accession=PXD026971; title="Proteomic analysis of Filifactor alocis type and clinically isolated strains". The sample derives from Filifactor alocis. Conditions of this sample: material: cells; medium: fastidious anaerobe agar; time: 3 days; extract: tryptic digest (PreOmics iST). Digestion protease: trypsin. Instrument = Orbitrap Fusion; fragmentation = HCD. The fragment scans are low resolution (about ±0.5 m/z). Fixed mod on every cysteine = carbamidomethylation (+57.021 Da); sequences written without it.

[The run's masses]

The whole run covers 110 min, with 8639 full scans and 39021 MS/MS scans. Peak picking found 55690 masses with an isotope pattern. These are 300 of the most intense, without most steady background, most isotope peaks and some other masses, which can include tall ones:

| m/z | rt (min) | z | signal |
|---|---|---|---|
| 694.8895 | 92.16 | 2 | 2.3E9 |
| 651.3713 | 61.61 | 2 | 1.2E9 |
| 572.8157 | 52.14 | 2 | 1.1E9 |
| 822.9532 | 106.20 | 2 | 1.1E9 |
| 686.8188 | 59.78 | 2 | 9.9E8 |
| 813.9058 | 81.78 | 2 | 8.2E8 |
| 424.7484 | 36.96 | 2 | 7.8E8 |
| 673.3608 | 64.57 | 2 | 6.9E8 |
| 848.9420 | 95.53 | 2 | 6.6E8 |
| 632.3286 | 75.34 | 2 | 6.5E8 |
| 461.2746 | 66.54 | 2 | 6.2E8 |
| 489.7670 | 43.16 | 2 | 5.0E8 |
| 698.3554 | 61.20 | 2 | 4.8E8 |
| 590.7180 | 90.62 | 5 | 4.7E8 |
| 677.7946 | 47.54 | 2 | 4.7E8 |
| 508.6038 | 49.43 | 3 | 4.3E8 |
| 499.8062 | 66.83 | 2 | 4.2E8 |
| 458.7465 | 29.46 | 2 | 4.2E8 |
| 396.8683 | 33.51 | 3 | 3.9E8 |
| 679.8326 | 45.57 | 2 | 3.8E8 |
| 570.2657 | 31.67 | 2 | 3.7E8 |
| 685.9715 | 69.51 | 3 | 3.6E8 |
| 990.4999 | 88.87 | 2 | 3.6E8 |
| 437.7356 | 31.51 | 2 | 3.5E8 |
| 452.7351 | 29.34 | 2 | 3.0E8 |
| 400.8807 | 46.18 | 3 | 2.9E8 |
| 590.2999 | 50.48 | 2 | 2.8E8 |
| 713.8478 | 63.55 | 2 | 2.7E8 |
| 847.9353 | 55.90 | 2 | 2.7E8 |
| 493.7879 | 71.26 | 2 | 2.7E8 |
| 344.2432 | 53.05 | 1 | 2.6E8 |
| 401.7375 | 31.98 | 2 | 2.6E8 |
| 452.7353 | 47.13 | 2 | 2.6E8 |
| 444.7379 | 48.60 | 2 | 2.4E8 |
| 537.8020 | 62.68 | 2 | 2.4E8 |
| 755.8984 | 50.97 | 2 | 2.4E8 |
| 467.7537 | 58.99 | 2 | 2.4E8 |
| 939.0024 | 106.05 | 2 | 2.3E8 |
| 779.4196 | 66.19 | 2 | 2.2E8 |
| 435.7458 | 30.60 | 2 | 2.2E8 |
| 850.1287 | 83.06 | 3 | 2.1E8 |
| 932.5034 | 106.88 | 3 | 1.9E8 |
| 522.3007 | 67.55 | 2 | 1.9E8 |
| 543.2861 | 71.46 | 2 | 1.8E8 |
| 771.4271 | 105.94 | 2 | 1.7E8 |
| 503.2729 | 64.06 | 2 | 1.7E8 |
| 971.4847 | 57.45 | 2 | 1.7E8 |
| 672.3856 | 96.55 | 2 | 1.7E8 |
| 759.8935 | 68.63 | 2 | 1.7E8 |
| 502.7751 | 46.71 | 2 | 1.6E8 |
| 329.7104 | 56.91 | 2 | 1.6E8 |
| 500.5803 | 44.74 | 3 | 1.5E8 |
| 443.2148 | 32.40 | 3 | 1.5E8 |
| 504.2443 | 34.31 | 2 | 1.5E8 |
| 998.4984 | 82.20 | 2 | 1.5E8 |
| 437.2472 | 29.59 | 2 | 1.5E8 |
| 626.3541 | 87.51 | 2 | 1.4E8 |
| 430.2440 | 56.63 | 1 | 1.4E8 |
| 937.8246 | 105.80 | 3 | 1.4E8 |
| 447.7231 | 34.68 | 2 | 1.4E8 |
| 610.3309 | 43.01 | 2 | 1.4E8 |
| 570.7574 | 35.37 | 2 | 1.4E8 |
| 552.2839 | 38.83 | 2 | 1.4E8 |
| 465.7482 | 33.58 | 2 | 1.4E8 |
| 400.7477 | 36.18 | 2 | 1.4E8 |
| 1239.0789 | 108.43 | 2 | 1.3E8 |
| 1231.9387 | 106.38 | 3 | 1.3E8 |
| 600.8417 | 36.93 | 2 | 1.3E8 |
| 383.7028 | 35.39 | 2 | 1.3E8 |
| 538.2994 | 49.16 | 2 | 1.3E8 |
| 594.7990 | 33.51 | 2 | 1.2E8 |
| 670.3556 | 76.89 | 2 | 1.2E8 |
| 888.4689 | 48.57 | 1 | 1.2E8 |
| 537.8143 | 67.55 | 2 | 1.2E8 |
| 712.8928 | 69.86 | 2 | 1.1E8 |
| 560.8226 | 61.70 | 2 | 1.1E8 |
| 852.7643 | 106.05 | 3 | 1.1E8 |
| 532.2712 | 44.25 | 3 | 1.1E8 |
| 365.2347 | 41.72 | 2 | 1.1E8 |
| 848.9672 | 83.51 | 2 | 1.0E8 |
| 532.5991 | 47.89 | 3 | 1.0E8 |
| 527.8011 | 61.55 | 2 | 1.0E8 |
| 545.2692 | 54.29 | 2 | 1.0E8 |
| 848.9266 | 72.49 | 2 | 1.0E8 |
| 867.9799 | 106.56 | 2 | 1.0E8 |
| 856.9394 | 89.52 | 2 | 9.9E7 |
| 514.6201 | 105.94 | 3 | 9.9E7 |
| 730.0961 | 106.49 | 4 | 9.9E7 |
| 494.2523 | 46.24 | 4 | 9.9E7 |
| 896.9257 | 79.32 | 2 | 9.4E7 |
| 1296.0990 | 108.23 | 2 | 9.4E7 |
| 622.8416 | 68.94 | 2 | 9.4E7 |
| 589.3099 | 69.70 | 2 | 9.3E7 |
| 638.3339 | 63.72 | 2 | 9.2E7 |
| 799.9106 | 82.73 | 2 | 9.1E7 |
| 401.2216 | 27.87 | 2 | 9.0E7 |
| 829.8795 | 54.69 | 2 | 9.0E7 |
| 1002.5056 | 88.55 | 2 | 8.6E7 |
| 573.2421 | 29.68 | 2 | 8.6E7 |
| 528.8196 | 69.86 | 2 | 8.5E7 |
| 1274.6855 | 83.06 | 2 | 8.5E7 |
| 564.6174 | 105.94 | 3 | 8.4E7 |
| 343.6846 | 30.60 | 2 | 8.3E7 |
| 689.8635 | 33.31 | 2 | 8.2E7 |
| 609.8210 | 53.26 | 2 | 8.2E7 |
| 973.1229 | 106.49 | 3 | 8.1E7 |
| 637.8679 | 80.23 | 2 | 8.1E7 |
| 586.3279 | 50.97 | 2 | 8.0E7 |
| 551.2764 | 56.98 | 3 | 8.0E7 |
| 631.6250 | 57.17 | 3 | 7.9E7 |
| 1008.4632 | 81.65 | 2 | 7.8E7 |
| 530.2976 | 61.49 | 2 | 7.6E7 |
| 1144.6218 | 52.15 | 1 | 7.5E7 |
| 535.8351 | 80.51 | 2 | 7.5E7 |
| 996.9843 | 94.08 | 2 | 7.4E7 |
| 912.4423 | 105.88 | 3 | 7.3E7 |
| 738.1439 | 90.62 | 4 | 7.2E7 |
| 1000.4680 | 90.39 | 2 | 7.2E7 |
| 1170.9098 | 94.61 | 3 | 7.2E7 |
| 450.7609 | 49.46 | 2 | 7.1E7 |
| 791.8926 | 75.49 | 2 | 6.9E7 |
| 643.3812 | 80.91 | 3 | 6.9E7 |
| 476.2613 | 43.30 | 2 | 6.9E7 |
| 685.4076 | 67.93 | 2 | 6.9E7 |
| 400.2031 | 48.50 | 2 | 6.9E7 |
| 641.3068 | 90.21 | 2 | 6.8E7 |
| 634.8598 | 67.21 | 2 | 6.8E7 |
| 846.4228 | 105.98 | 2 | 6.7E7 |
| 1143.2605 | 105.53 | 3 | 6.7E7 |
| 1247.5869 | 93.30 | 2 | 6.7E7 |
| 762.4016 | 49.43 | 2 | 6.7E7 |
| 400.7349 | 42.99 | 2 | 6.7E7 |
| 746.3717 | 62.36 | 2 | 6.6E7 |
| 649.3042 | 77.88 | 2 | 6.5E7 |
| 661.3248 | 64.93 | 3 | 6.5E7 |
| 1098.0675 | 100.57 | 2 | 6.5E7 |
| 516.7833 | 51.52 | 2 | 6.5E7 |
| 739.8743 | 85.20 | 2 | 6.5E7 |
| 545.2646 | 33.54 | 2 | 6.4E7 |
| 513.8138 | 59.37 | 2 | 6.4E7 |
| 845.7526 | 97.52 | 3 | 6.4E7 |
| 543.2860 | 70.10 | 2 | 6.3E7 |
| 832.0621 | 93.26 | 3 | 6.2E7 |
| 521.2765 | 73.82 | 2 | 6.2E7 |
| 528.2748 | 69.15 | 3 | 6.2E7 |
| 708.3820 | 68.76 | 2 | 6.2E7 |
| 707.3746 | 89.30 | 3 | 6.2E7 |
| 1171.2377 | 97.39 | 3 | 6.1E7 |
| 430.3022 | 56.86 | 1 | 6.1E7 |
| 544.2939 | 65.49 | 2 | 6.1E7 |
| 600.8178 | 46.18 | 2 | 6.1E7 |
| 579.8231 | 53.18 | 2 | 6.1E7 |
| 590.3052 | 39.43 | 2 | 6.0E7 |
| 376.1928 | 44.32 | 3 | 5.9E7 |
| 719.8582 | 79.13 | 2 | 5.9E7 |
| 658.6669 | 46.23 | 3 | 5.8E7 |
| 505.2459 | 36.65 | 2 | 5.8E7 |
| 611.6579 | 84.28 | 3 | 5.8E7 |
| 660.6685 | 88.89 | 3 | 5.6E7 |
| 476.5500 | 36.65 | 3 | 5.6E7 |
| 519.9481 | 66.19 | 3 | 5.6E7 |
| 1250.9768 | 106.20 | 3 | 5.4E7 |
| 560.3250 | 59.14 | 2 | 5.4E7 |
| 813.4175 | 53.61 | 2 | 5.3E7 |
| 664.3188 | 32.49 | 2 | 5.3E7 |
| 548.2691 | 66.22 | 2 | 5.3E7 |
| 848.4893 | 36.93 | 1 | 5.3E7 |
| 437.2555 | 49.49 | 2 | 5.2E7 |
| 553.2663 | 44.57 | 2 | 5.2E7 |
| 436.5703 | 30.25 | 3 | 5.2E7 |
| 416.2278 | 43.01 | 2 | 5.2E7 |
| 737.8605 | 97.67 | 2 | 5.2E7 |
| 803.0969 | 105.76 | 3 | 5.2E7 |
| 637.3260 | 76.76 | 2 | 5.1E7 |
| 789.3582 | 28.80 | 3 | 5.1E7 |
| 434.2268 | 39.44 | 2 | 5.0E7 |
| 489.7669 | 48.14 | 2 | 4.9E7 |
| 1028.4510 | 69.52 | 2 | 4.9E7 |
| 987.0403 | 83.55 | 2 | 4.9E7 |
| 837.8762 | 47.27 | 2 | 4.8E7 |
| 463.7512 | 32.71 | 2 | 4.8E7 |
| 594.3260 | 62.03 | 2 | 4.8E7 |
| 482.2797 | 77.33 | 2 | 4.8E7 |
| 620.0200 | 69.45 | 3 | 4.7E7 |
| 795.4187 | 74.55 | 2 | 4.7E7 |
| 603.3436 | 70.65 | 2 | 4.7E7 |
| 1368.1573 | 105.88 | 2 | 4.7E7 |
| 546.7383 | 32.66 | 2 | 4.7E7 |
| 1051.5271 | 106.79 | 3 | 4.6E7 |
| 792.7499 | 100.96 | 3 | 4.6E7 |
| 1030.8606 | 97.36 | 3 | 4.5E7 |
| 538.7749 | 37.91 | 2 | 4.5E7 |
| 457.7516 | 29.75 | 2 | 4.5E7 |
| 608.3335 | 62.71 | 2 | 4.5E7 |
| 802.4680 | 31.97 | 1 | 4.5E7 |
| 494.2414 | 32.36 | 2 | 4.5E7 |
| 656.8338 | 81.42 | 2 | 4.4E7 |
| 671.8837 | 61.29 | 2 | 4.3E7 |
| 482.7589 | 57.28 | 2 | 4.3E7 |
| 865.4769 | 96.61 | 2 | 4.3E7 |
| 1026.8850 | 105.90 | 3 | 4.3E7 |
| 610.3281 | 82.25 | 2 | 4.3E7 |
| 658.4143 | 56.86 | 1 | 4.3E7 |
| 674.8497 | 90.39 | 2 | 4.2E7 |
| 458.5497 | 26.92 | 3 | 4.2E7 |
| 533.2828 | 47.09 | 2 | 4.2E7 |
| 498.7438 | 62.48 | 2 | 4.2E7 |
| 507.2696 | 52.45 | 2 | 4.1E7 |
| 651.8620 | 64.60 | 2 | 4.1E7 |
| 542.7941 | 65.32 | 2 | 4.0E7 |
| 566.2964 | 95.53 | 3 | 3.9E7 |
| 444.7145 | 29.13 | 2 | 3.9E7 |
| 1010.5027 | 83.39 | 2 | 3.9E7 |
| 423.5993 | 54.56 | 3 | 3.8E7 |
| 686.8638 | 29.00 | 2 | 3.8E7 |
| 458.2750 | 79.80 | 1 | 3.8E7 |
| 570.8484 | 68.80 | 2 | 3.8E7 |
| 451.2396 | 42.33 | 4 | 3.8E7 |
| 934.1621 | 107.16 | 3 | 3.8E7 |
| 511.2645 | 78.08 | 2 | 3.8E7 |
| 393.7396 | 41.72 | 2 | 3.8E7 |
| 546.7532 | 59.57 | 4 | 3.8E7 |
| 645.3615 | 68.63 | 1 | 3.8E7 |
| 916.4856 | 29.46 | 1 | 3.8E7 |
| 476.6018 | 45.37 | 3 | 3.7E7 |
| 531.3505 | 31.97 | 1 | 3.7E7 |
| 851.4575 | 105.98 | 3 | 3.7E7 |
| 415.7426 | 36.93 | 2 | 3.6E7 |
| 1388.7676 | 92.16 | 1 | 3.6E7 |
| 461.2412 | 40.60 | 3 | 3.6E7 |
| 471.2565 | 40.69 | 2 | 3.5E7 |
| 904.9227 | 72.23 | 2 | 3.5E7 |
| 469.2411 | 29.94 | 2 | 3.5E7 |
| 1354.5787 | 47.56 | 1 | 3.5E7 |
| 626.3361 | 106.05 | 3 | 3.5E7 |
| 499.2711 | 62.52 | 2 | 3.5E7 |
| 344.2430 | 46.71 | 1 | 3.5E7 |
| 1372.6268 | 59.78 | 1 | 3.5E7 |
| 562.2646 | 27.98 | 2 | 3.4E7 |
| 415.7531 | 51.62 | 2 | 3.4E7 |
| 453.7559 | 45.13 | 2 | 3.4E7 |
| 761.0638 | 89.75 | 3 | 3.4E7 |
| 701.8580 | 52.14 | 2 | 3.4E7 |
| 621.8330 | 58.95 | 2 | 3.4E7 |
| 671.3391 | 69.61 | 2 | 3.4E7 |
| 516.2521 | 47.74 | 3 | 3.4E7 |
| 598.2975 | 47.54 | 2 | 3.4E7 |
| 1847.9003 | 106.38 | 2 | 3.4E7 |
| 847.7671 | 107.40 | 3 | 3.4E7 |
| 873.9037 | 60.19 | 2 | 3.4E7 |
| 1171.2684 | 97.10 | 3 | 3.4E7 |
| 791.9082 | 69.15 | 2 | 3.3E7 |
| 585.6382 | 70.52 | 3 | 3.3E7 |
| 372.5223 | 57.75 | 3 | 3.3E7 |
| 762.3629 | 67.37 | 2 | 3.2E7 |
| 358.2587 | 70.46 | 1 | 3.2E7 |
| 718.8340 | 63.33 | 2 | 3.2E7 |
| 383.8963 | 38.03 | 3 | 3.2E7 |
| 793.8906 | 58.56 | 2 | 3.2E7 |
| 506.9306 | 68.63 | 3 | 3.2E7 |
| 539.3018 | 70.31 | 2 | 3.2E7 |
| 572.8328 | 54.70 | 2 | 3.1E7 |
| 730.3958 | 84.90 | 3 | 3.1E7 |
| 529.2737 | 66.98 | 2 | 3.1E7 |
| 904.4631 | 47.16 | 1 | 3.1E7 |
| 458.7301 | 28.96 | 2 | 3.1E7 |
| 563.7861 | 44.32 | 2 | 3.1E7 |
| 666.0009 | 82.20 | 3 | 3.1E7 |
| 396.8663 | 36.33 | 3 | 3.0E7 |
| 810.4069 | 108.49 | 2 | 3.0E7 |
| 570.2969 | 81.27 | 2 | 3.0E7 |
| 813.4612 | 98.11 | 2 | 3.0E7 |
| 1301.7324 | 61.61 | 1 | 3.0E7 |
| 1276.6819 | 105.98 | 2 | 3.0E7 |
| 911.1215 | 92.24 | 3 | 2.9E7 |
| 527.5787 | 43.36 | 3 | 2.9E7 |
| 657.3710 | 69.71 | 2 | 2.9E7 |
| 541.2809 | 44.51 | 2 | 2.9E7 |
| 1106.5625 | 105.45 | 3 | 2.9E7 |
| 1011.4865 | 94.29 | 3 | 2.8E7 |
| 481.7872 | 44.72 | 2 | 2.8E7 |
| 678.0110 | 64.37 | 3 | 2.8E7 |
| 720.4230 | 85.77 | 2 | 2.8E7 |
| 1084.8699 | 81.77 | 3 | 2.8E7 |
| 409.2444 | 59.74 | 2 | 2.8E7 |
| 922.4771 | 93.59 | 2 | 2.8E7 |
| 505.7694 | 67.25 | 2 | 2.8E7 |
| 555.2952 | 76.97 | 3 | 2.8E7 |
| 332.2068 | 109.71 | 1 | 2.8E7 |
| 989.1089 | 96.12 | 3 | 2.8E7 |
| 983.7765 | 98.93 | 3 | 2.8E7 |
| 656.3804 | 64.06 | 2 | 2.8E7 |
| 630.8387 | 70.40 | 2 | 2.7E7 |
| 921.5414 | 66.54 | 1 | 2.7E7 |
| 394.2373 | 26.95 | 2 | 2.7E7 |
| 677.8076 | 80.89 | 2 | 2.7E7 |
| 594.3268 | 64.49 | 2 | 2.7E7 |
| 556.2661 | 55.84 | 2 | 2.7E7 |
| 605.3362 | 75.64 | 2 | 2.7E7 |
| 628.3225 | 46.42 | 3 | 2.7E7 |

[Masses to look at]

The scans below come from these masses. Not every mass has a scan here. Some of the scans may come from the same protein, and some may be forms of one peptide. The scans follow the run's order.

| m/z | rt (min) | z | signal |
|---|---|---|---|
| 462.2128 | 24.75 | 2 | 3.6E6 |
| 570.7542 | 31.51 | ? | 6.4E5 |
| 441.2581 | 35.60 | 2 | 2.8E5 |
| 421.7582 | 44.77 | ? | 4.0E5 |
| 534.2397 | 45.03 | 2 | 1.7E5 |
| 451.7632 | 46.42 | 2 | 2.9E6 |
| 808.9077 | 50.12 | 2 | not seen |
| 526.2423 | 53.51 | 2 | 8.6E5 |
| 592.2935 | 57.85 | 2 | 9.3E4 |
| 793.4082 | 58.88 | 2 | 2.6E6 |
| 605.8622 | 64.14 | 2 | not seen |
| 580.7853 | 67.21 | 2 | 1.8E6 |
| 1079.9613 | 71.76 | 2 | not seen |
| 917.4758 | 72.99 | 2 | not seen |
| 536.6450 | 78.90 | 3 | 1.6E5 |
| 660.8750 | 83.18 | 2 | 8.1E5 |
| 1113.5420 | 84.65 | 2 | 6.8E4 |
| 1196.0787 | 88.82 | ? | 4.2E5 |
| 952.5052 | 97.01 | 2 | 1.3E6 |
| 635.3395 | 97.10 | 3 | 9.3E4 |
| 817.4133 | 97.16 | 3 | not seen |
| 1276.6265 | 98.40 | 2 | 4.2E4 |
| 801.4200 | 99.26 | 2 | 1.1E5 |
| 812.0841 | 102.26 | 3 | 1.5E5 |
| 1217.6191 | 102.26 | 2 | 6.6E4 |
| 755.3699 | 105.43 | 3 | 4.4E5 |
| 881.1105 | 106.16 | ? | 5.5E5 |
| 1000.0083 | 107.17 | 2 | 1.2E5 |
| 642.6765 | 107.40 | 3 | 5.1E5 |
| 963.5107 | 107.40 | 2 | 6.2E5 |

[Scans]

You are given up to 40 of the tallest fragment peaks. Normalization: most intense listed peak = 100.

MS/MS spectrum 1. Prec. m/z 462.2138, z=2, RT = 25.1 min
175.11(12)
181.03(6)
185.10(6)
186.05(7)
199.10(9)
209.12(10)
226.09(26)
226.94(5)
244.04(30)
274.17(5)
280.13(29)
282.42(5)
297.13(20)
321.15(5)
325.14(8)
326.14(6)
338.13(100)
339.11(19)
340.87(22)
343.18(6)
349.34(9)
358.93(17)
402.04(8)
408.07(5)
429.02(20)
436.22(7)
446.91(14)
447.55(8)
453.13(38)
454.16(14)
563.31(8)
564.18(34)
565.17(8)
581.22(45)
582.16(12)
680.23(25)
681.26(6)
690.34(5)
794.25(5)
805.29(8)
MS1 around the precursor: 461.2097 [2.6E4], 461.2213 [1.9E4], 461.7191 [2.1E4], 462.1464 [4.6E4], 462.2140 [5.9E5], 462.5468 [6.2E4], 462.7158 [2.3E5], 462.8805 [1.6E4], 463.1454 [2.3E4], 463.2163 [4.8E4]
Proposed sequence: ENVQDYR, very high
Protein: Aspartyl/glutamyl-tRNA(Asn/Gln) amidotransferase subunit B (gatB, D6GSC1)
Marked peaks: {"y1": 175.11, "y2": 338.13, "y4": 581.22, "y5": 680.23, "y5++": 340.87, "y6": 794.25, "b2": 244.04, "b3": 343.18, "y2-NH3": 321.15, "y3-NH3": 436.22, "y4-H2O": 563.31, "y4-NH3": 564.18, "b2-H2O": 226.09, "b3-H2O": 325.14, "y4-NH3 13C": 565.17, "y4 13C": 582.16, "y5 13C": 681.26}

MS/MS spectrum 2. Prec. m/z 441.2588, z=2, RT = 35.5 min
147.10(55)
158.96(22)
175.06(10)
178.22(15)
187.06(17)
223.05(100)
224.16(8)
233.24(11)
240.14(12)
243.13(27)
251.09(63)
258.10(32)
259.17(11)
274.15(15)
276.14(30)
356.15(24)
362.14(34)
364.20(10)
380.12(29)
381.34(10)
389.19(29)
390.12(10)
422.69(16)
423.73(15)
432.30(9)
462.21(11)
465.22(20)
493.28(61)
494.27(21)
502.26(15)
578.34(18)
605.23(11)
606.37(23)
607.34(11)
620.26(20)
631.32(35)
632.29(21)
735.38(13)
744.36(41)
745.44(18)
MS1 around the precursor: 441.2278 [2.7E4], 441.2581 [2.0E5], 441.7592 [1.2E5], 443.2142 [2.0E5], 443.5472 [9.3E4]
Proposed sequence: HIELLEK, very high
Protein: Aspartyl/glutamyl-tRNA(Asn/Gln) amidotransferase subunit B (gatB, D6GSC1)
Marked peaks: {"y1": 147.10, "y2": 276.14, "y3": 389.19, "y4": 502.26, "y5": 631.32, "y6": 744.36, "b2": 251.09, "b3": 380.12, "b4": 493.28, "b5": 606.37, "b6": 735.38, "y2-H2O": 258.10, "b3-H2O": 362.14, "a2": 223.05, "a4": 465.22, "a5": 578.34, "parent-H2O++": 432.30, "y3 13C": 390.12, "b4 13C": 494.27, "b5 13C": 607.34, "y6 13C": 745.44}

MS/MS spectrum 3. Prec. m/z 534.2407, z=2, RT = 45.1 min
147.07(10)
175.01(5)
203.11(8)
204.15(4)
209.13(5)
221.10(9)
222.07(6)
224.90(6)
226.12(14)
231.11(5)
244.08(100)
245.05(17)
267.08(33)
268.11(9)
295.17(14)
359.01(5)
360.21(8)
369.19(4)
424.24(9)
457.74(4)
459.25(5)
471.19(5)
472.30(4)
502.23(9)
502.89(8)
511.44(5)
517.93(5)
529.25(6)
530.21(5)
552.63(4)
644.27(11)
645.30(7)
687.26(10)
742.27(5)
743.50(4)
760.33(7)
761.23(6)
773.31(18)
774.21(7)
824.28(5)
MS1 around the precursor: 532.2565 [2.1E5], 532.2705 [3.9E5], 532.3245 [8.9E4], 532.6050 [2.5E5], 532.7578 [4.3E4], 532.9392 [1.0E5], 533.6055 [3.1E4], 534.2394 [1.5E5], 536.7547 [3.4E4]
Proposed sequence: M[+15.9949]FEDGIDPK, very high
Protein: Aspartyl/glutamyl-tRNA(Asn/Gln) amidotransferase subunit B (gatB, D6GSC1)
Marked peaks: {"y1": 147.07, "y2": 244.08, "y3": 359.01, "y5": 529.25, "y6": 644.27, "y7": 773.31, "b2": 295.17, "b3": 424.24, "b7": 824.28, "y2-H2O": 226.12, "a2": 267.08, "y7 13C": 774.21}

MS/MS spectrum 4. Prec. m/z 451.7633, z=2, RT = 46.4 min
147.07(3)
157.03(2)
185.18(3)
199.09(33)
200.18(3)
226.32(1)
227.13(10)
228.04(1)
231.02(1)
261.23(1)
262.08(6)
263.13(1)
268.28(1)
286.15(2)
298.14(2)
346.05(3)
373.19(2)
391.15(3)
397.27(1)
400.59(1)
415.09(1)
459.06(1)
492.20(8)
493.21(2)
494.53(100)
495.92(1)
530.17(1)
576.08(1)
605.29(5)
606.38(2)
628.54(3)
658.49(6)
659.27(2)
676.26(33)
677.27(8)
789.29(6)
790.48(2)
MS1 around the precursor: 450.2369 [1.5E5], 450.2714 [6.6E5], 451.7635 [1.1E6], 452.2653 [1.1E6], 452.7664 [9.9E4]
Proposed sequence: LIALTEDK, very high
Protein: Aspartyl/glutamyl-tRNA(Asn/Gln) amidotransferase subunit B (gatB, D6GSC1)
Marked peaks: {"y1": 147.07, "y2": 262.08, "y3": 391.15, "y4": 492.20, "y5": 605.29, "y6": 676.26, "y7": 789.29, "b2": 227.13, "y3-H2O": 373.19, "a2": 199.09, "y4 13C": 493.21, "y5 13C": 606.38, "y6 13C": 677.27, "y7 13C": 790.48}

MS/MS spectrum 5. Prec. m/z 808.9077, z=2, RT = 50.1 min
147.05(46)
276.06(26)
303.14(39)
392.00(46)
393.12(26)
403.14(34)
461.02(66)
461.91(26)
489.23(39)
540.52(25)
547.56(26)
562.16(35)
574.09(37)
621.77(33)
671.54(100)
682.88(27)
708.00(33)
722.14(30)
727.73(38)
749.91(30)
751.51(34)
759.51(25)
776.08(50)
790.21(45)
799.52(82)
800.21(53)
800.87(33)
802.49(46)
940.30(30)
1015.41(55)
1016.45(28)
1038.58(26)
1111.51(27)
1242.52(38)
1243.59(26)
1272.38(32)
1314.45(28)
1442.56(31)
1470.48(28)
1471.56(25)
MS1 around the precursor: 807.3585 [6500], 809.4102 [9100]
Proposed sequence: CDVNINVVREDGVK, very high
Protein: Aspartyl/glutamyl-tRNA(Asn/Gln) amidotransferase subunit B (gatB, D6GSC1)
Marked peaks: {"y1": 147.05, "y3": 303.14, "y7": 802.49, "y9": 1015.41, "y11": 1242.52, "y11++": 621.77, "y12++": 671.54, "b2": 276.06, "b4": 489.23, "b11": 1314.45, "b13": 1470.48, "y10-NH3": 1111.51, "parent-H2O++": 799.52, "parent-NH3++": 800.87, "y9 13C": 1016.45, "y11 13C": 1243.59, "b13 13C": 1471.56}

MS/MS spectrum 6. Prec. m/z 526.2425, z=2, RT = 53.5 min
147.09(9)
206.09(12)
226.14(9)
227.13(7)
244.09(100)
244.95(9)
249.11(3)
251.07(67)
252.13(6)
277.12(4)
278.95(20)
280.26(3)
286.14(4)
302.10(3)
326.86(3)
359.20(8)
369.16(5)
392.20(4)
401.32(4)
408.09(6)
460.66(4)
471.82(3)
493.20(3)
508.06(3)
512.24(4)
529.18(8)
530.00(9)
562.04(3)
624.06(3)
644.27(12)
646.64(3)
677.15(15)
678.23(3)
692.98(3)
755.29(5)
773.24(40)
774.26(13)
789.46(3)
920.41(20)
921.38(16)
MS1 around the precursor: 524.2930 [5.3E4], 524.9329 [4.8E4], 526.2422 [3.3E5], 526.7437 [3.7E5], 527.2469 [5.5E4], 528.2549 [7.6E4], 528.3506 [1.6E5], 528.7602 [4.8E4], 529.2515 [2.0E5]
Compared with scan 3, the neutral mass is about 16.00 Da lighter. Recurring here: scan 3's y1, y2, y3, y5, y6 and y7. Shifted by that mass: that scan's b2 to 278.95, b3 to 408.09.
Proposed sequence: MFEDGIDPK, very high
Protein: Aspartyl/glutamyl-tRNA(Asn/Gln) amidotransferase subunit B (gatB, D6GSC1)
Marked peaks: {"y1": 147.09, "y2": 244.09, "y3": 359.20, "y5": 529.18, "y6": 644.27, "y7": 773.24, "y8": 920.41, "y8++": 460.66, "b2": 278.95, "b3": 408.09, "y2-H2O": 226.14, "y5-NH3": 512.24, "y7-H2O": 755.29, "b5-H2O": 562.04, "a2": 251.07, "y7 13C": 774.26}

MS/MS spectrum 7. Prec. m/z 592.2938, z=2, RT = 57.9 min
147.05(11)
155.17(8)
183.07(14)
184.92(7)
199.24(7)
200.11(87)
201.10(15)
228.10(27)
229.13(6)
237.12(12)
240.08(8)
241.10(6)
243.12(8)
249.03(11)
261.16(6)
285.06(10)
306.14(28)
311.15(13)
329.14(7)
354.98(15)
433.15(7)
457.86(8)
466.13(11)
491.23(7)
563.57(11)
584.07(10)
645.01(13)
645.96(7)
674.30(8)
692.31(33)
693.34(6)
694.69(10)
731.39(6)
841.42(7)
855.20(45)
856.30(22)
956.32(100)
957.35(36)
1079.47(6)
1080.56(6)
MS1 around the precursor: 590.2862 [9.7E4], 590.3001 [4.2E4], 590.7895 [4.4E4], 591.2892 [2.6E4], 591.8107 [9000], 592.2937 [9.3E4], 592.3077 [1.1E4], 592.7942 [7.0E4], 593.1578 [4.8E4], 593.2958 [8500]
Proposed sequence: NITYGTIDMR, moderate
Protein: POTRA domain protein, FtsQ-type (HMPREF0389_00309, D6GRV3), if the peptide is right
Marked peaks: {"y2": 306.14, "y6": 692.31, "y7": 855.20, "y8": 956.32, "b2": 228.10, "b3": 329.14, "y6-H2O": 674.30, "b3-H2O": 311.15, "a2": 200.11, "parent-NH3++": 584.07, "y6 13C": 693.34, "y7 13C": 856.30, "y8 13C": 957.35}

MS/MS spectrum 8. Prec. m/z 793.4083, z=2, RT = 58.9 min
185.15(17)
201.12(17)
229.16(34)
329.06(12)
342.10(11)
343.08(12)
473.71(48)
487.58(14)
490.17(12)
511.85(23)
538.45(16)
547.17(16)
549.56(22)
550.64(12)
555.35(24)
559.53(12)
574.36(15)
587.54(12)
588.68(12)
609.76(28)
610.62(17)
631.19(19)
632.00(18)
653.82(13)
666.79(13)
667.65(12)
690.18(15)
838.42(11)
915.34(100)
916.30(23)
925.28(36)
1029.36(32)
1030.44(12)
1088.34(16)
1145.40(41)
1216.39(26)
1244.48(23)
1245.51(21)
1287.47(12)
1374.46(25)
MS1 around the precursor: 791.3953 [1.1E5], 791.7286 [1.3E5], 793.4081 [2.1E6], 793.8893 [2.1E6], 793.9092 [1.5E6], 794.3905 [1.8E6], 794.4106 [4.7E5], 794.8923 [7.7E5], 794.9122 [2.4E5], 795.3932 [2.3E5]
Proposed sequence: EVLSQNPQSIDDLK, high
Protein: Aspartyl/glutamyl-tRNA(Asn/Gln) amidotransferase subunit B (gatB, D6GSC1)
Marked peaks: {"y4": 490.17, "y6": 690.18, "y8": 915.34, "y9": 1029.36, "y11": 1244.48, "b2": 229.16, "b3": 342.10, "a2": 201.12, "y8 13C": 916.30, "y9 13C": 1030.44, "y11 13C": 1245.51}

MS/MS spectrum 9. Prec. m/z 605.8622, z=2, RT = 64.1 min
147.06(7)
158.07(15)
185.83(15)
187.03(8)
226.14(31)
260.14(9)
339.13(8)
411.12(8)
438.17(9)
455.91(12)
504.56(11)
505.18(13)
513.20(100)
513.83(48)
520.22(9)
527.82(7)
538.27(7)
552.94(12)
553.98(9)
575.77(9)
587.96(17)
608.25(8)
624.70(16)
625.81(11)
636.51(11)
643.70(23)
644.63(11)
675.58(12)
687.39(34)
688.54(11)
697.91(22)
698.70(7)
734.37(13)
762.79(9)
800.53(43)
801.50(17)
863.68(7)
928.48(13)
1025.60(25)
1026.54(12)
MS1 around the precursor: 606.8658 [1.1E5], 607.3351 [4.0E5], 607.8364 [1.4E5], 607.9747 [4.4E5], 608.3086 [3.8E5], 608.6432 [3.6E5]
Proposed sequence: ANPQIVNTLLK, very high
Protein: Aspartyl/glutamyl-tRNA(Asn/Gln) amidotransferase subunit B (gatB, D6GSC1)
Marked peaks: {"y1": 147.06, "y2": 260.14, "y6": 687.39, "y7": 800.53, "y8": 928.48, "y9": 1025.60, "y9++": 513.20, "b2": 185.83, "b4": 411.12, "a2": 158.07, "y6 13C": 688.54, "y7 13C": 801.50, "y9 13C": 1026.54}

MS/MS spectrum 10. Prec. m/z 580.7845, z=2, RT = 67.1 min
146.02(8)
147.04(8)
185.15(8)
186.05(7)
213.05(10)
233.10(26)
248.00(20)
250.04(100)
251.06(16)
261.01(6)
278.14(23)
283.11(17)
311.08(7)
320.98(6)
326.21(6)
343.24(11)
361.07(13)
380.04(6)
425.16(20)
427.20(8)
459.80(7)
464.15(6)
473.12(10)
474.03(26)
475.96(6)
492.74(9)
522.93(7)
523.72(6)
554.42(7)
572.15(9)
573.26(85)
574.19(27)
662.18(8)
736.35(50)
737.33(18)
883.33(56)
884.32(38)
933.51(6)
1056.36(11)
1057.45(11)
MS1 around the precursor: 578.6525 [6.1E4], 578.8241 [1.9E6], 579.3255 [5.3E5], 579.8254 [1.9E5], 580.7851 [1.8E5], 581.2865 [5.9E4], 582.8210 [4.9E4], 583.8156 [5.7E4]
Proposed sequence: NYFYPDLTK, very high
Protein: Aspartyl/glutamyl-tRNA(Asn/Gln) amidotransferase subunit B (gatB, D6GSC1)
Marked peaks: {"y1": 147.04, "y2": 248.00, "y3": 361.07, "y5": 573.26, "y6": 736.35, "y7": 883.33, "b2": 278.14, "b3": 425.16, "y3-H2O": 343.24, "b2-NH3": 261.01, "a2": 250.04, "y5 13C": 574.19, "y6 13C": 737.33, "y7 13C": 884.32}

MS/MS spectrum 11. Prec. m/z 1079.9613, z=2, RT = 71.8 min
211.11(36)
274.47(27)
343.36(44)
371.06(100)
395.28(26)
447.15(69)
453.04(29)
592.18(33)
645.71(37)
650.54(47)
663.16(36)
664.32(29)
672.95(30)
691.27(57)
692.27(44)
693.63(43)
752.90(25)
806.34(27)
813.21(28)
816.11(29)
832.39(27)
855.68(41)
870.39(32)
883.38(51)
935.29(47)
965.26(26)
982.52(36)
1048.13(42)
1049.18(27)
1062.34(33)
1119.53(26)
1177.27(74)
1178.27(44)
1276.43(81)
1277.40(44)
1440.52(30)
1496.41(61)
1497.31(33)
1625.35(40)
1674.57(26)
Proposed sequence: PLCYEGYVEIEDEDGNEK, very high
Protein: Aspartyl/glutamyl-tRNA(Asn/Gln) amidotransferase subunit B (gatB, D6GSC1)
Marked peaks: {"y4": 447.15, "y6": 691.27, "y7": 806.34, "y8": 935.29, "y9": 1048.13, "y10": 1177.27, "y11": 1276.43, "y13": 1496.41, "y14": 1625.35, "y14++": 813.21, "b2": 211.11, "b3": 371.06, "b5": 663.16, "b7": 883.38, "b8": 982.52, "b8-NH3": 965.26, "y9 13C": 1049.18, "y10 13C": 1178.27, "y11 13C": 1277.40, "y13 13C": 1497.31}

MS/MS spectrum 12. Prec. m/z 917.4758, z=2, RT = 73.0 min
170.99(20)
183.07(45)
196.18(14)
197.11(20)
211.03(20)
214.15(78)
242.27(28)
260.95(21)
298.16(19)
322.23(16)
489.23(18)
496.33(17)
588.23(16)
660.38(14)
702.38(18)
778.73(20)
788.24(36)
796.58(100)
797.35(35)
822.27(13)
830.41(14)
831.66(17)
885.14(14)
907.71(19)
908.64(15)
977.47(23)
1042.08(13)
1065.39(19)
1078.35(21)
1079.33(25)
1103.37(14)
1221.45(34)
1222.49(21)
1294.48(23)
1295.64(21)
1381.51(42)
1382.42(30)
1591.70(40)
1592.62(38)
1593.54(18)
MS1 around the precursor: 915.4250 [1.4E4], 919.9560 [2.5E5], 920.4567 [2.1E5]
Proposed sequence: QIPLSSETFQNVDLNK at M+1, very high
Protein: TIGR03943 family protein (HMPREF0389_00736, D6GPW3)
Marked peaks: {"y2": 260.95, "y4": 489.23, "y5": 588.23, "y6": 702.38, "y7": 830.41, "y8": 977.47, "y9": 1078.35, "y11": 1294.48, "y12": 1381.51, "y14": 1591.70, "y14++": 796.58, "b2": 242.27, "b3-NH3": 322.23, "a2": 214.15, "a10": 1103.37, "parent-H2O++": 907.71, "y11 13C": 1295.64, "y12 13C": 1382.42, "y14 13C": 1592.62}

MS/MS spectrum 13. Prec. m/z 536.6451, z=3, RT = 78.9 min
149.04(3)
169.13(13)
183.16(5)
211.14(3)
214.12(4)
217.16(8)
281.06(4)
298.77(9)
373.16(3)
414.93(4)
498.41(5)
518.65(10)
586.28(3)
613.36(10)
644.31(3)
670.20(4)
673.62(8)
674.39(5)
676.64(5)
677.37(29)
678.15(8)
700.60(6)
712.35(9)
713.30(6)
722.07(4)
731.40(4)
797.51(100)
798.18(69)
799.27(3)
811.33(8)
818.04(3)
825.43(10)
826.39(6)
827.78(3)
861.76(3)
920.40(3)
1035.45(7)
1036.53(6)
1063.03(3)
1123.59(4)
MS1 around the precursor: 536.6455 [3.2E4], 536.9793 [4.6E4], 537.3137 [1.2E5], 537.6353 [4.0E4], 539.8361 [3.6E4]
Proposed sequence: LMQLSPILVDLHTK, very high
Protein: POTRA domain protein, FtsQ-type (HMPREF0389_00309, D6GRV3)
Marked peaks: {"y5": 613.36, "y6": 712.35, "y7": 825.43, "y9": 1035.45, "y9++": 518.65, "b3": 373.16, "b6": 670.20, "b13++": 731.40, "a2": 217.16, "y7 13C": 826.39, "y9 13C": 1036.53}

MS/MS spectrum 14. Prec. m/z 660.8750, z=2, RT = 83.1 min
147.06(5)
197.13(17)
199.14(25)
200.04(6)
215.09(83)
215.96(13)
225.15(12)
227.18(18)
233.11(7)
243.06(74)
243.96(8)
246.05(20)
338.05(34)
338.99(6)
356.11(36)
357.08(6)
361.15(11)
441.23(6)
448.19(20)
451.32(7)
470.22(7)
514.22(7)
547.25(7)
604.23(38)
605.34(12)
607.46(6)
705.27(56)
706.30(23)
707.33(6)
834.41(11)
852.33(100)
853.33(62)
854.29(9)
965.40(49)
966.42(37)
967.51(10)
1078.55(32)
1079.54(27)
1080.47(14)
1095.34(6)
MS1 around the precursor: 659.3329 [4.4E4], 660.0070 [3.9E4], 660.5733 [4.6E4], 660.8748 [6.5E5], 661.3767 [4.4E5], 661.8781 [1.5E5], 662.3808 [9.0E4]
Proposed sequence: EILLFTGVSDVK, very high
Protein: Aspartyl/glutamyl-tRNA(Asn/Gln) amidotransferase subunit B (gatB, D6GSC1)
Marked peaks: {"y1": 147.06, "y2": 246.05, "y3": 361.15, "y4": 448.19, "y5": 547.25, "y6": 604.23, "y7": 705.27, "y8": 852.33, "y9": 965.40, "y10": 1078.55, "b2": 243.06, "b3": 356.11, "y8-H2O": 834.41, "b2-H2O": 225.15, "b3-H2O": 338.05, "b4-H2O": 451.32, "a2": 215.09, "a4": 441.23, "b3 13C": 357.08, "y6 13C": 605.34, "y7 13C": 706.30, "y8 13C": 853.33, "y9 13C": 966.42, "y10 13C": 1079.54}

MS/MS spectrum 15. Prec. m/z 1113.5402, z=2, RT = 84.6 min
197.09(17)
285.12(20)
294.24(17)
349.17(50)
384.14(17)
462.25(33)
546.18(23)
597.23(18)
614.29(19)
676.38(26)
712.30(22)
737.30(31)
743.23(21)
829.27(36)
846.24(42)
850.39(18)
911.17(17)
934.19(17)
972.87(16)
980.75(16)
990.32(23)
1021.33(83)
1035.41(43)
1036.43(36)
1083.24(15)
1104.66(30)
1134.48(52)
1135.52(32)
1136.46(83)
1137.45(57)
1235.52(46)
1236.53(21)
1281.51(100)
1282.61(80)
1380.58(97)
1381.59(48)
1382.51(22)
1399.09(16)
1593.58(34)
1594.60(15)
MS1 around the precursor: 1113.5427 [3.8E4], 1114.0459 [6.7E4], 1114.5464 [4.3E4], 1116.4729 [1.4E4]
Proposed sequence: NSTNESNVVFLSEETLISDK, very high
Protein: POTRA domain protein, FtsQ-type (HMPREF0389_00309, D6GRV3)
Marked peaks: {"y3": 349.17, "y4": 462.25, "y6": 676.38, "y8": 934.19, "y9": 1021.33, "y10": 1134.48, "y11": 1281.51, "y12": 1380.58, "y14": 1593.58, "b5": 546.18, "b8": 846.24, "b3-H2O": 285.12, "b8-NH3": 829.27, "parent-H2O++": 1104.66, "y10 13C": 1135.52, "y11 13C": 1282.61, "y12 13C": 1381.59, "y14 13C": 1594.60}

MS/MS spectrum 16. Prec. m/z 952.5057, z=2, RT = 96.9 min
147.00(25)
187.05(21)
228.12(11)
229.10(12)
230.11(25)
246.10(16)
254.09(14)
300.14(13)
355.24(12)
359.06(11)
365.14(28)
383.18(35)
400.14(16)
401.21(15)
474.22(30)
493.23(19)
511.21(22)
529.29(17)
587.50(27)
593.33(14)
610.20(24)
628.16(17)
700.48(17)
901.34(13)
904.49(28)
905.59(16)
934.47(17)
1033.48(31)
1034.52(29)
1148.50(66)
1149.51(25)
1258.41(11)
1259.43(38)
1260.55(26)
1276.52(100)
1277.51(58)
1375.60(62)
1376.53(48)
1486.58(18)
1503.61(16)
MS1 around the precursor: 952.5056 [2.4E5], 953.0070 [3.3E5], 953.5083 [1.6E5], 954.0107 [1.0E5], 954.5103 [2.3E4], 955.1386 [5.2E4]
Proposed sequence: EGLTQVQDEGFILDIVK, very high
Protein: Aspartyl/glutamyl-tRNA(Asn/Gln) amidotransferase subunit B (gatB, D6GSC1)
Marked peaks: {"y1": 147.00, "y2": 246.10, "y3": 359.06, "y4": 474.22, "y5": 587.50, "y6": 700.48, "y8": 904.49, "y9": 1033.48, "y10": 1148.50, "y11": 1276.52, "y12": 1375.60, "y13": 1503.61, "b2": 187.05, "b3": 300.14, "b5": 529.29, "b6": 628.16, "y2-H2O": 228.12, "y2-NH3": 229.10, "y13-NH3": 1486.58, "b4-H2O": 383.18, "b5-H2O": 511.21, "b6-H2O": 610.20, "y8 13C": 905.59, "y10 13C": 1149.51, "y11 13C": 1277.51, "y12 13C": 1376.53}

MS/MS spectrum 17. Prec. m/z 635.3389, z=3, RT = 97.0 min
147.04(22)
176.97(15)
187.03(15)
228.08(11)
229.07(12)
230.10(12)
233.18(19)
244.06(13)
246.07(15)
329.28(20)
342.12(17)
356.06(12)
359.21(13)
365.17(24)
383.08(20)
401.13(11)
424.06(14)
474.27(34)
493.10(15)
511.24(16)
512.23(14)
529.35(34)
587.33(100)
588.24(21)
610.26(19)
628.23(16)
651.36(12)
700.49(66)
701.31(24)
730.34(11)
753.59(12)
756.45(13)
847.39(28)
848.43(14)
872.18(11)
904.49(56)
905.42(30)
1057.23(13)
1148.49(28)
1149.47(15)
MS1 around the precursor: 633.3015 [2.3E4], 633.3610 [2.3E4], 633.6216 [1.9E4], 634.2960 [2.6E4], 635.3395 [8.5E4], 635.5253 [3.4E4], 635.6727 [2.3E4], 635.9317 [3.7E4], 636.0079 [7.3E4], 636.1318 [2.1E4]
Same neutral mass as scan 16, at another charge and at about the same time. The peaks in common include that scan's y1, y2, y3, y4, y5, y6, y8 and y10.
Proposed sequence: EGLTQVQDEGFILDIVK, very high
Protein: Aspartyl/glutamyl-tRNA(Asn/Gln) amidotransferase subunit B (gatB, D6GSC1)
Marked peaks: {"y1": 147.04, "y2": 246.07, "y3": 359.21, "y4": 474.27, "y5": 587.33, "y6": 700.49, "y7": 847.39, "y8": 904.49, "y10": 1148.49, "b2": 187.03, "b4": 401.13, "b6": 628.23, "b7": 756.45, "b10++": 529.35, "y2-H2O": 228.08, "y2-NH3": 229.07, "b4-H2O": 383.08, "b5-H2O": 511.24, "b6-H2O": 610.26, "y5 13C": 588.24, "y6 13C": 701.31, "y7 13C": 848.43, "y8 13C": 905.42, "y10 13C": 1149.47}

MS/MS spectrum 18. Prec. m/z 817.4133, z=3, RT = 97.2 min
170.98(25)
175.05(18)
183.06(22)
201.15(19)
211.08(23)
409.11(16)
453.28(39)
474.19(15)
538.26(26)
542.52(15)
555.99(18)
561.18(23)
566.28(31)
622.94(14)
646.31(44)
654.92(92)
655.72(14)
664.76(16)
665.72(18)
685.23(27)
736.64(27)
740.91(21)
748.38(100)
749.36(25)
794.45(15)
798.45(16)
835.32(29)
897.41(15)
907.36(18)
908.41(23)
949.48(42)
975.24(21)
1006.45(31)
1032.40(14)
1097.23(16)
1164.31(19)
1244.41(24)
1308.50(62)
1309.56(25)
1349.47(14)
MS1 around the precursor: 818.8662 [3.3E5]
Proposed sequence: AGVPLIEIVSYPDM[+15.9949]NSPIEAYR, high
Protein: Aspartyl/glutamyl-tRNA(Asn/Gln) amidotransferase subunit B (gatB, D6GSC1)
Marked peaks: {"y1": 175.05, "y3": 409.11, "y4": 538.26, "y6": 748.38, "y7": 835.32, "y8": 949.48, "y11": 1308.50, "y11++": 654.92, "y12++": 736.64, "y6 13C": 749.36, "y11 13C": 1309.56}

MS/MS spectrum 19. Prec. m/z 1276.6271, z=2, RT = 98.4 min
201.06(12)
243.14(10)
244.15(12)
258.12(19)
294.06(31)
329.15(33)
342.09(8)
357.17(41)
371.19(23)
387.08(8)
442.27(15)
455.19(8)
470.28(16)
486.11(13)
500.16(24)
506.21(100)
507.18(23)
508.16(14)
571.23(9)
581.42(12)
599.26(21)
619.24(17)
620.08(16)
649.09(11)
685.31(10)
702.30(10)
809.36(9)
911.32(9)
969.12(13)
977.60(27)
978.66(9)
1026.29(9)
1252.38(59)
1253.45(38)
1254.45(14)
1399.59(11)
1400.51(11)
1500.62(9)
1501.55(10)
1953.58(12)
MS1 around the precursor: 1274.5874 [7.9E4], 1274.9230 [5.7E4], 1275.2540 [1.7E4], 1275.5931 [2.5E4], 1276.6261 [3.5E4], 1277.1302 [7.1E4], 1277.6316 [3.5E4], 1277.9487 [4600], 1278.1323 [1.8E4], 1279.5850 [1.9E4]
Proposed sequence: VTGVIEPLNETFPEEYDIPDFK, very high
Protein: TIGR03943 family protein (HMPREF0389_00736, D6GPW3)
Marked peaks: {"y2": 294.06, "y4": 506.21, "y5": 619.24, "y8": 1026.29, "y10": 1252.38, "y11": 1399.59, "y12": 1500.62, "y16++": 977.60, "b2": 201.06, "b3": 258.12, "b4": 357.17, "b5": 470.28, "b6": 599.26, "b8": 809.36, "a4": 329.15, "a5": 442.27, "a6": 571.23, "y4 13C": 507.18, "y10 13C": 1253.45, "y11 13C": 1400.51, "y12 13C": 1501.55}

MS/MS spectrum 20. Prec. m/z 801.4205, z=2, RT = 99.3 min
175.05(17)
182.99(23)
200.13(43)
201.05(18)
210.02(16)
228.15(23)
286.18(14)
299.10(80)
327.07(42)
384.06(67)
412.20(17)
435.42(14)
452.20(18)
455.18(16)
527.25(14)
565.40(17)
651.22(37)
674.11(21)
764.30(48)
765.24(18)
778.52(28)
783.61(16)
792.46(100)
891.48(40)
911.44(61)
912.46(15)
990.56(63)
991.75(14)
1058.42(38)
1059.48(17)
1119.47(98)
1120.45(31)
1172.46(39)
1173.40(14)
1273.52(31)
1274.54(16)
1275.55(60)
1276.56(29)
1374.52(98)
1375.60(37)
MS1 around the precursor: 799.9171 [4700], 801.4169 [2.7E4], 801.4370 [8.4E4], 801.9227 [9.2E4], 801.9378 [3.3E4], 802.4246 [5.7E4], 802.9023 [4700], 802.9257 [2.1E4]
Proposed sequence: QVTTNFFLSEFLR, very high
Protein: Aspartyl/glutamyl-tRNA(Asn/Gln) amidotransferase subunit B (gatB, D6GSC1)
Marked peaks: {"y1": 175.05, "y5": 651.22, "y6": 764.30, "y7": 911.44, "y8": 1058.42, "y9": 1172.46, "y10": 1273.52, "y11": 1374.52, "b2": 228.15, "b2-H2O": 210.02, "b4-H2O": 412.20, "b5-NH3": 527.25, "b6-NH3": 674.11, "a2": 200.13, "parent-H2O++": 792.46, "y6 13C": 765.24, "y7 13C": 912.46, "y8 13C": 1059.48, "y9 13C": 1173.40, "y10 13C": 1274.54, "y11 13C": 1375.60}

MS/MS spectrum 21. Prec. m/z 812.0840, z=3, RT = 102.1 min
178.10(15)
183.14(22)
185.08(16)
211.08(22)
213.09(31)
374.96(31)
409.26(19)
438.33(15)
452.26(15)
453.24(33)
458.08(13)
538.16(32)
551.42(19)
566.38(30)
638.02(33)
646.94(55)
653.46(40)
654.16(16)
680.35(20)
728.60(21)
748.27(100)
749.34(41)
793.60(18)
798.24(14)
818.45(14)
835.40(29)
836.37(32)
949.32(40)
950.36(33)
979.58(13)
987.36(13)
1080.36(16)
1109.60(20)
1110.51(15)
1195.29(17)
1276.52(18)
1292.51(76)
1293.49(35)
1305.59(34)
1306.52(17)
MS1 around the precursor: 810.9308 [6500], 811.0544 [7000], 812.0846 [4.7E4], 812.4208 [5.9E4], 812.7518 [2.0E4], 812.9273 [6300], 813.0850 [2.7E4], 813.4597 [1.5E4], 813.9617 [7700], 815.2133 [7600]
Compared with scan 18, this peptide measures about 15.99 Da lighter. Recurring here: that scan's y3, y4, y6 and y7. Moved by the same mass, divided by the ion's charge: that scan's y11 to 1292.51, y11++ to 646.94, y12++ to 728.60.
Proposed sequence: AGVPLIEIVSYPDMNSPIEAYR, very high
Protein: Aspartyl/glutamyl-tRNA(Asn/Gln) amidotransferase subunit B (gatB, D6GSC1)
Marked peaks: {"y3": 409.26, "y4": 538.16, "y6": 748.27, "y6++": 374.96, "y7": 835.40, "y9": 1080.36, "y10": 1195.29, "y11": 1292.51, "y11++": 646.94, "y12++": 728.60, "b5": 438.33, "b6": 551.42, "b7": 680.35, "b8": 793.60, "b10": 979.58, "y7-NH3": 818.45, "y8 or b18++": 949.32, "y6 13C": 749.34, "y11 13C": 1293.49}

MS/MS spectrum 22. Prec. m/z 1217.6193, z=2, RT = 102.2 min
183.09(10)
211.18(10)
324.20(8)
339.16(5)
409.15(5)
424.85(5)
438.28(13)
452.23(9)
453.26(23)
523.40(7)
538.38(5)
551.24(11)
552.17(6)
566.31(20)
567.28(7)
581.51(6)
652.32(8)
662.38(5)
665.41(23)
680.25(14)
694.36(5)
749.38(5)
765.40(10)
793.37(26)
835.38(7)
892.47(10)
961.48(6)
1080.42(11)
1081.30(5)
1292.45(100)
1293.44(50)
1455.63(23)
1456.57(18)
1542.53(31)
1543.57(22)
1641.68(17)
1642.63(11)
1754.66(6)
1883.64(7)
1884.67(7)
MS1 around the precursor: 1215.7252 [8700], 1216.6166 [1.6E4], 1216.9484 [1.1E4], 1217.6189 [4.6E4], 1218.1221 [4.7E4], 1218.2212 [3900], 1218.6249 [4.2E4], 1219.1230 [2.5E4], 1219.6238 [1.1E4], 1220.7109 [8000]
The same neutral mass as scan 21, at another charge and at about the same time. The peaks in common include that scan's b5, b6, b7, b8, y3, y7, y9 and y11.
Proposed sequence: AGVPLIEIVSYPDMNSPIEAYR, very high
Protein: Aspartyl/glutamyl-tRNA(Asn/Gln) amidotransferase subunit B (gatB, D6GSC1)
Marked peaks: {"y3": 409.15, "y7": 835.38, "y9": 1080.42, "y11": 1292.45, "y12": 1455.63, "y13": 1542.53, "y14": 1641.68, "y15": 1754.66, "y16": 1883.64, "b5": 438.28, "b6": 551.24, "b7": 680.25, "b8": 793.37, "b9": 892.47, "b7-H2O": 662.38, "b10-H2O": 961.48, "a6": 523.40, "a7": 652.32, "a8": 765.40, "y9 13C": 1081.30, "y11 13C": 1293.44, "y12 13C": 1456.57, "y13 13C": 1543.57, "y14 13C": 1642.63, "y16 13C": 1884.67}

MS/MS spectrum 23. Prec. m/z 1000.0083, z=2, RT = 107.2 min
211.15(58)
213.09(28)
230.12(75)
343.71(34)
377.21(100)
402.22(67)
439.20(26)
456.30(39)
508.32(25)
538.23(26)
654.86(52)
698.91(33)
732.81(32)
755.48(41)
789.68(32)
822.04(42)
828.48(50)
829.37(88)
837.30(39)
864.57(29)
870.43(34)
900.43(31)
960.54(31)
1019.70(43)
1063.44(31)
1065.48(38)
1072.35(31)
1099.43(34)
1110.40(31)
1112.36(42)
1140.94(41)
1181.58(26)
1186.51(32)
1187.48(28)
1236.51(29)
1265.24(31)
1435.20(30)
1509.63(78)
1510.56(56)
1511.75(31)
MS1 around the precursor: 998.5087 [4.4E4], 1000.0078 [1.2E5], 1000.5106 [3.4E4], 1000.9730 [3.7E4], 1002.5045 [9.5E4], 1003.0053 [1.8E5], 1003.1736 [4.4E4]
Proposed sequence: DNFLPLLDEIYTYPASK, high
Protein: TIGR03943 family protein (HMPREF0389_00736, D6GPW3)
Marked peaks: {"y4": 402.22, "y7": 829.37, "y10": 1186.51, "y13": 1509.63, "y13++": 755.48, "b2": 230.12, "b3": 377.21, "b2-NH3": 213.09, "y10 13C": 1187.48, "y13 13C": 1510.56}

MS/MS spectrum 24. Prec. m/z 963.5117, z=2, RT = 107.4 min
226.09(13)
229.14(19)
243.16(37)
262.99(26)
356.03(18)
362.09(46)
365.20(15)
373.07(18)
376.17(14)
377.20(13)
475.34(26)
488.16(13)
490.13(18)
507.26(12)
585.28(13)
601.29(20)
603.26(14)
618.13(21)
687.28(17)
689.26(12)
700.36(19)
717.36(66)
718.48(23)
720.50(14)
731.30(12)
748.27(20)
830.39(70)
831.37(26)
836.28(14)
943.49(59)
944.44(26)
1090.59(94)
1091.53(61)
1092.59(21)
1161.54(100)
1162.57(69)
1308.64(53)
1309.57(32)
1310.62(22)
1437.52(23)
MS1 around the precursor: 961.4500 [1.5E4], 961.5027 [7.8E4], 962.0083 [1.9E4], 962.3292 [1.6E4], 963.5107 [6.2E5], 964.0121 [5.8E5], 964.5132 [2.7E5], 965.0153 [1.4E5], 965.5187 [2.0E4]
Proposed sequence: FDINQFAFLLNQISQK, very high
Protein: Aspartyl/glutamyl-tRNA(Asn/Gln) amidotransferase subunit B (gatB, D6GSC1)
Marked peaks: {"y3": 362.09, "y4": 475.34, "y5": 603.26, "y6": 717.36, "y7": 830.39, "y8": 943.49, "y9": 1090.59, "y10": 1161.54, "y11": 1308.64, "b2": 262.99, "b3": 376.17, "b4": 490.13, "b5": 618.13, "b7": 836.28, "y5-H2O": 585.28, "y6-NH3": 700.36, "b5-NH3": 601.29, "b6-NH3": 748.27, "y6 13C": 718.48, "y7 13C": 831.37, "y8 13C": 944.44, "y9 13C": 1091.53, "y10 13C": 1162.57, "y11 13C": 1309.57}

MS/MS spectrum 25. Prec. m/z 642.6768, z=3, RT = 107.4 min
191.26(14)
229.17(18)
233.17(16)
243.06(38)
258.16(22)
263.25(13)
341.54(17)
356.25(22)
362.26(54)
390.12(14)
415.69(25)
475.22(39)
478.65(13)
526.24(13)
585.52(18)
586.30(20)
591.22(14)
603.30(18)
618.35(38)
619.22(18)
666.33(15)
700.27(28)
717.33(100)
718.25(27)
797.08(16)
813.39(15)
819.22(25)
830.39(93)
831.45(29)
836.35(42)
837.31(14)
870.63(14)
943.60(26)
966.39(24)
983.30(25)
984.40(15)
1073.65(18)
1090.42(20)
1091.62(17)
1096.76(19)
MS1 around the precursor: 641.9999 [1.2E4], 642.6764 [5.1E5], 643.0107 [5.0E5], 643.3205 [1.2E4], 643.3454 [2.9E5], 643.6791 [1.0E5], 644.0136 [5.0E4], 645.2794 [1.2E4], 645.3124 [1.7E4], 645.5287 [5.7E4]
The same neutral mass as scan 24, at another charge and at about the same time. Recurring here: that scan's b7, y3, y4, y5, y6, y7, y8 and y9.
Proposed sequence: FDINQFAFLLNQISQK, very high
Protein: Aspartyl/glutamyl-tRNA(Asn/Gln) amidotransferase subunit B (gatB, D6GSC1)
Marked peaks: {"y3": 362.26, "y4": 475.22, "y5": 603.30, "y6": 717.33, "y7": 830.39, "y7++": 415.69, "y8": 943.60, "y9": 1090.42, "b2": 263.25, "b5": 618.35, "b7": 836.35, "b8": 983.30, "y2-NH3": 258.16, "y5-NH3": 586.30, "y6-NH3": 700.27, "y7-NH3": 813.39, "b5 13C": 619.22, "y6 13C": 718.25, "y7 13C": 831.45, "b7 13C": 837.31, "b8 13C": 984.40, "y9 13C": 1091.62}

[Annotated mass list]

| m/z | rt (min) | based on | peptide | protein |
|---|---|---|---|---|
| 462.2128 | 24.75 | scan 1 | ENVQDYR | gatB |
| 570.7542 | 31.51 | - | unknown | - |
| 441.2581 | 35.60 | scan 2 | HIELLEK | gatB |
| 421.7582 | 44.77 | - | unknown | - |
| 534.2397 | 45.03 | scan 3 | M[+15.9949]FEDGIDPK | gatB |
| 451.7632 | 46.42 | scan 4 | LIALTEDK | gatB |
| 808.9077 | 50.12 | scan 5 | CDVNINVVREDGVK | gatB |
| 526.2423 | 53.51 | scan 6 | MFEDGIDPK | gatB |
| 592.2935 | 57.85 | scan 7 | NITYGTIDMR (uncertain) | POTRA domain protein, FtsQ-type (D6GRV3), if the peptide is right |
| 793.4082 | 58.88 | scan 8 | EVLSQNPQSIDDLK | gatB |
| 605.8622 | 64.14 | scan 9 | ANPQIVNTLLK | gatB |
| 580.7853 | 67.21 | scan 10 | NYFYPDLTK | gatB |
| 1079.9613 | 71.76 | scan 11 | PLCYEGYVEIEDEDGNEK | gatB |
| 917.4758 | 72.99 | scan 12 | QIPLSSETFQNVDLNK at M+1 | TIGR03943 family protein (D6GPW3) |
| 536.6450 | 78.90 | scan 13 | LMQLSPILVDLHTK | POTRA domain protein, FtsQ-type (D6GRV3) |
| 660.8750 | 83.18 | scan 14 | EILLFTGVSDVK | gatB |
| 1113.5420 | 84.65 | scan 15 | NSTNESNVVFLSEETLISDK | POTRA domain protein, FtsQ-type (D6GRV3) |
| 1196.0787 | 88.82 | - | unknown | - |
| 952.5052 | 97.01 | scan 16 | EGLTQVQDEGFILDIVK | gatB |
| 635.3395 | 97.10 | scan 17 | EGLTQVQDEGFILDIVK | gatB |
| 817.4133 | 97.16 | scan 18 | AGVPLIEIVSYPDM[+15.9949]NSPIEAYR | gatB |
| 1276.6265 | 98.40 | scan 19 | VTGVIEPLNETFPEEYDIPDFK | TIGR03943 family protein (D6GPW3) |
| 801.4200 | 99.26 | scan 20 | QVTTNFFLSEFLR | gatB |
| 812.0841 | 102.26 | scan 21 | AGVPLIEIVSYPDMNSPIEAYR | gatB |
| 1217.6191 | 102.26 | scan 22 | AGVPLIEIVSYPDMNSPIEAYR | gatB |
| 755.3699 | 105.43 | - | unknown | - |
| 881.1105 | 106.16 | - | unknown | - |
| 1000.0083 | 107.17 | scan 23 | DNFLPLLDEIYTYPASK | TIGR03943 family protein (D6GPW3) |
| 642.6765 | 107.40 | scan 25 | FDINQFAFLLNQISQK | gatB |
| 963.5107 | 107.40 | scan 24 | FDINQFAFLLNQISQK | gatB |

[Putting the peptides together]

- Scans 1, 2, 3, 4, 5, 6, 8, 9, 10, 11, 14, 16, 17, 18, 20, 21, 22, 24 and 25: 14 peptides of Aspartyl/glutamyl-tRNA(Asn/Gln) amidotransferase subunit B (gatB, D6GSC1). These scans cover residues 80-88, 98-115, 146-167, 174-185, 193-206, 232-238, 263-269, 331-351, 365-380, 394-402, 408-438 and 460-470 of its 476 residues.
- Scans 12, 19 and 23: 3 peptides of TIGR03943 family protein (HMPREF0389_00736, D6GPW3). These scans cover residues 104-119, 144-160 and 218-239 of its 258 residues.
- Scans 13 and 15: 2 peptides of POTRA domain protein, FtsQ-type (HMPREF0389_00309, D6GRV3). These scans cover residues 8-27 and 256-269 of its 289 residues. Scan 7 may belong here too.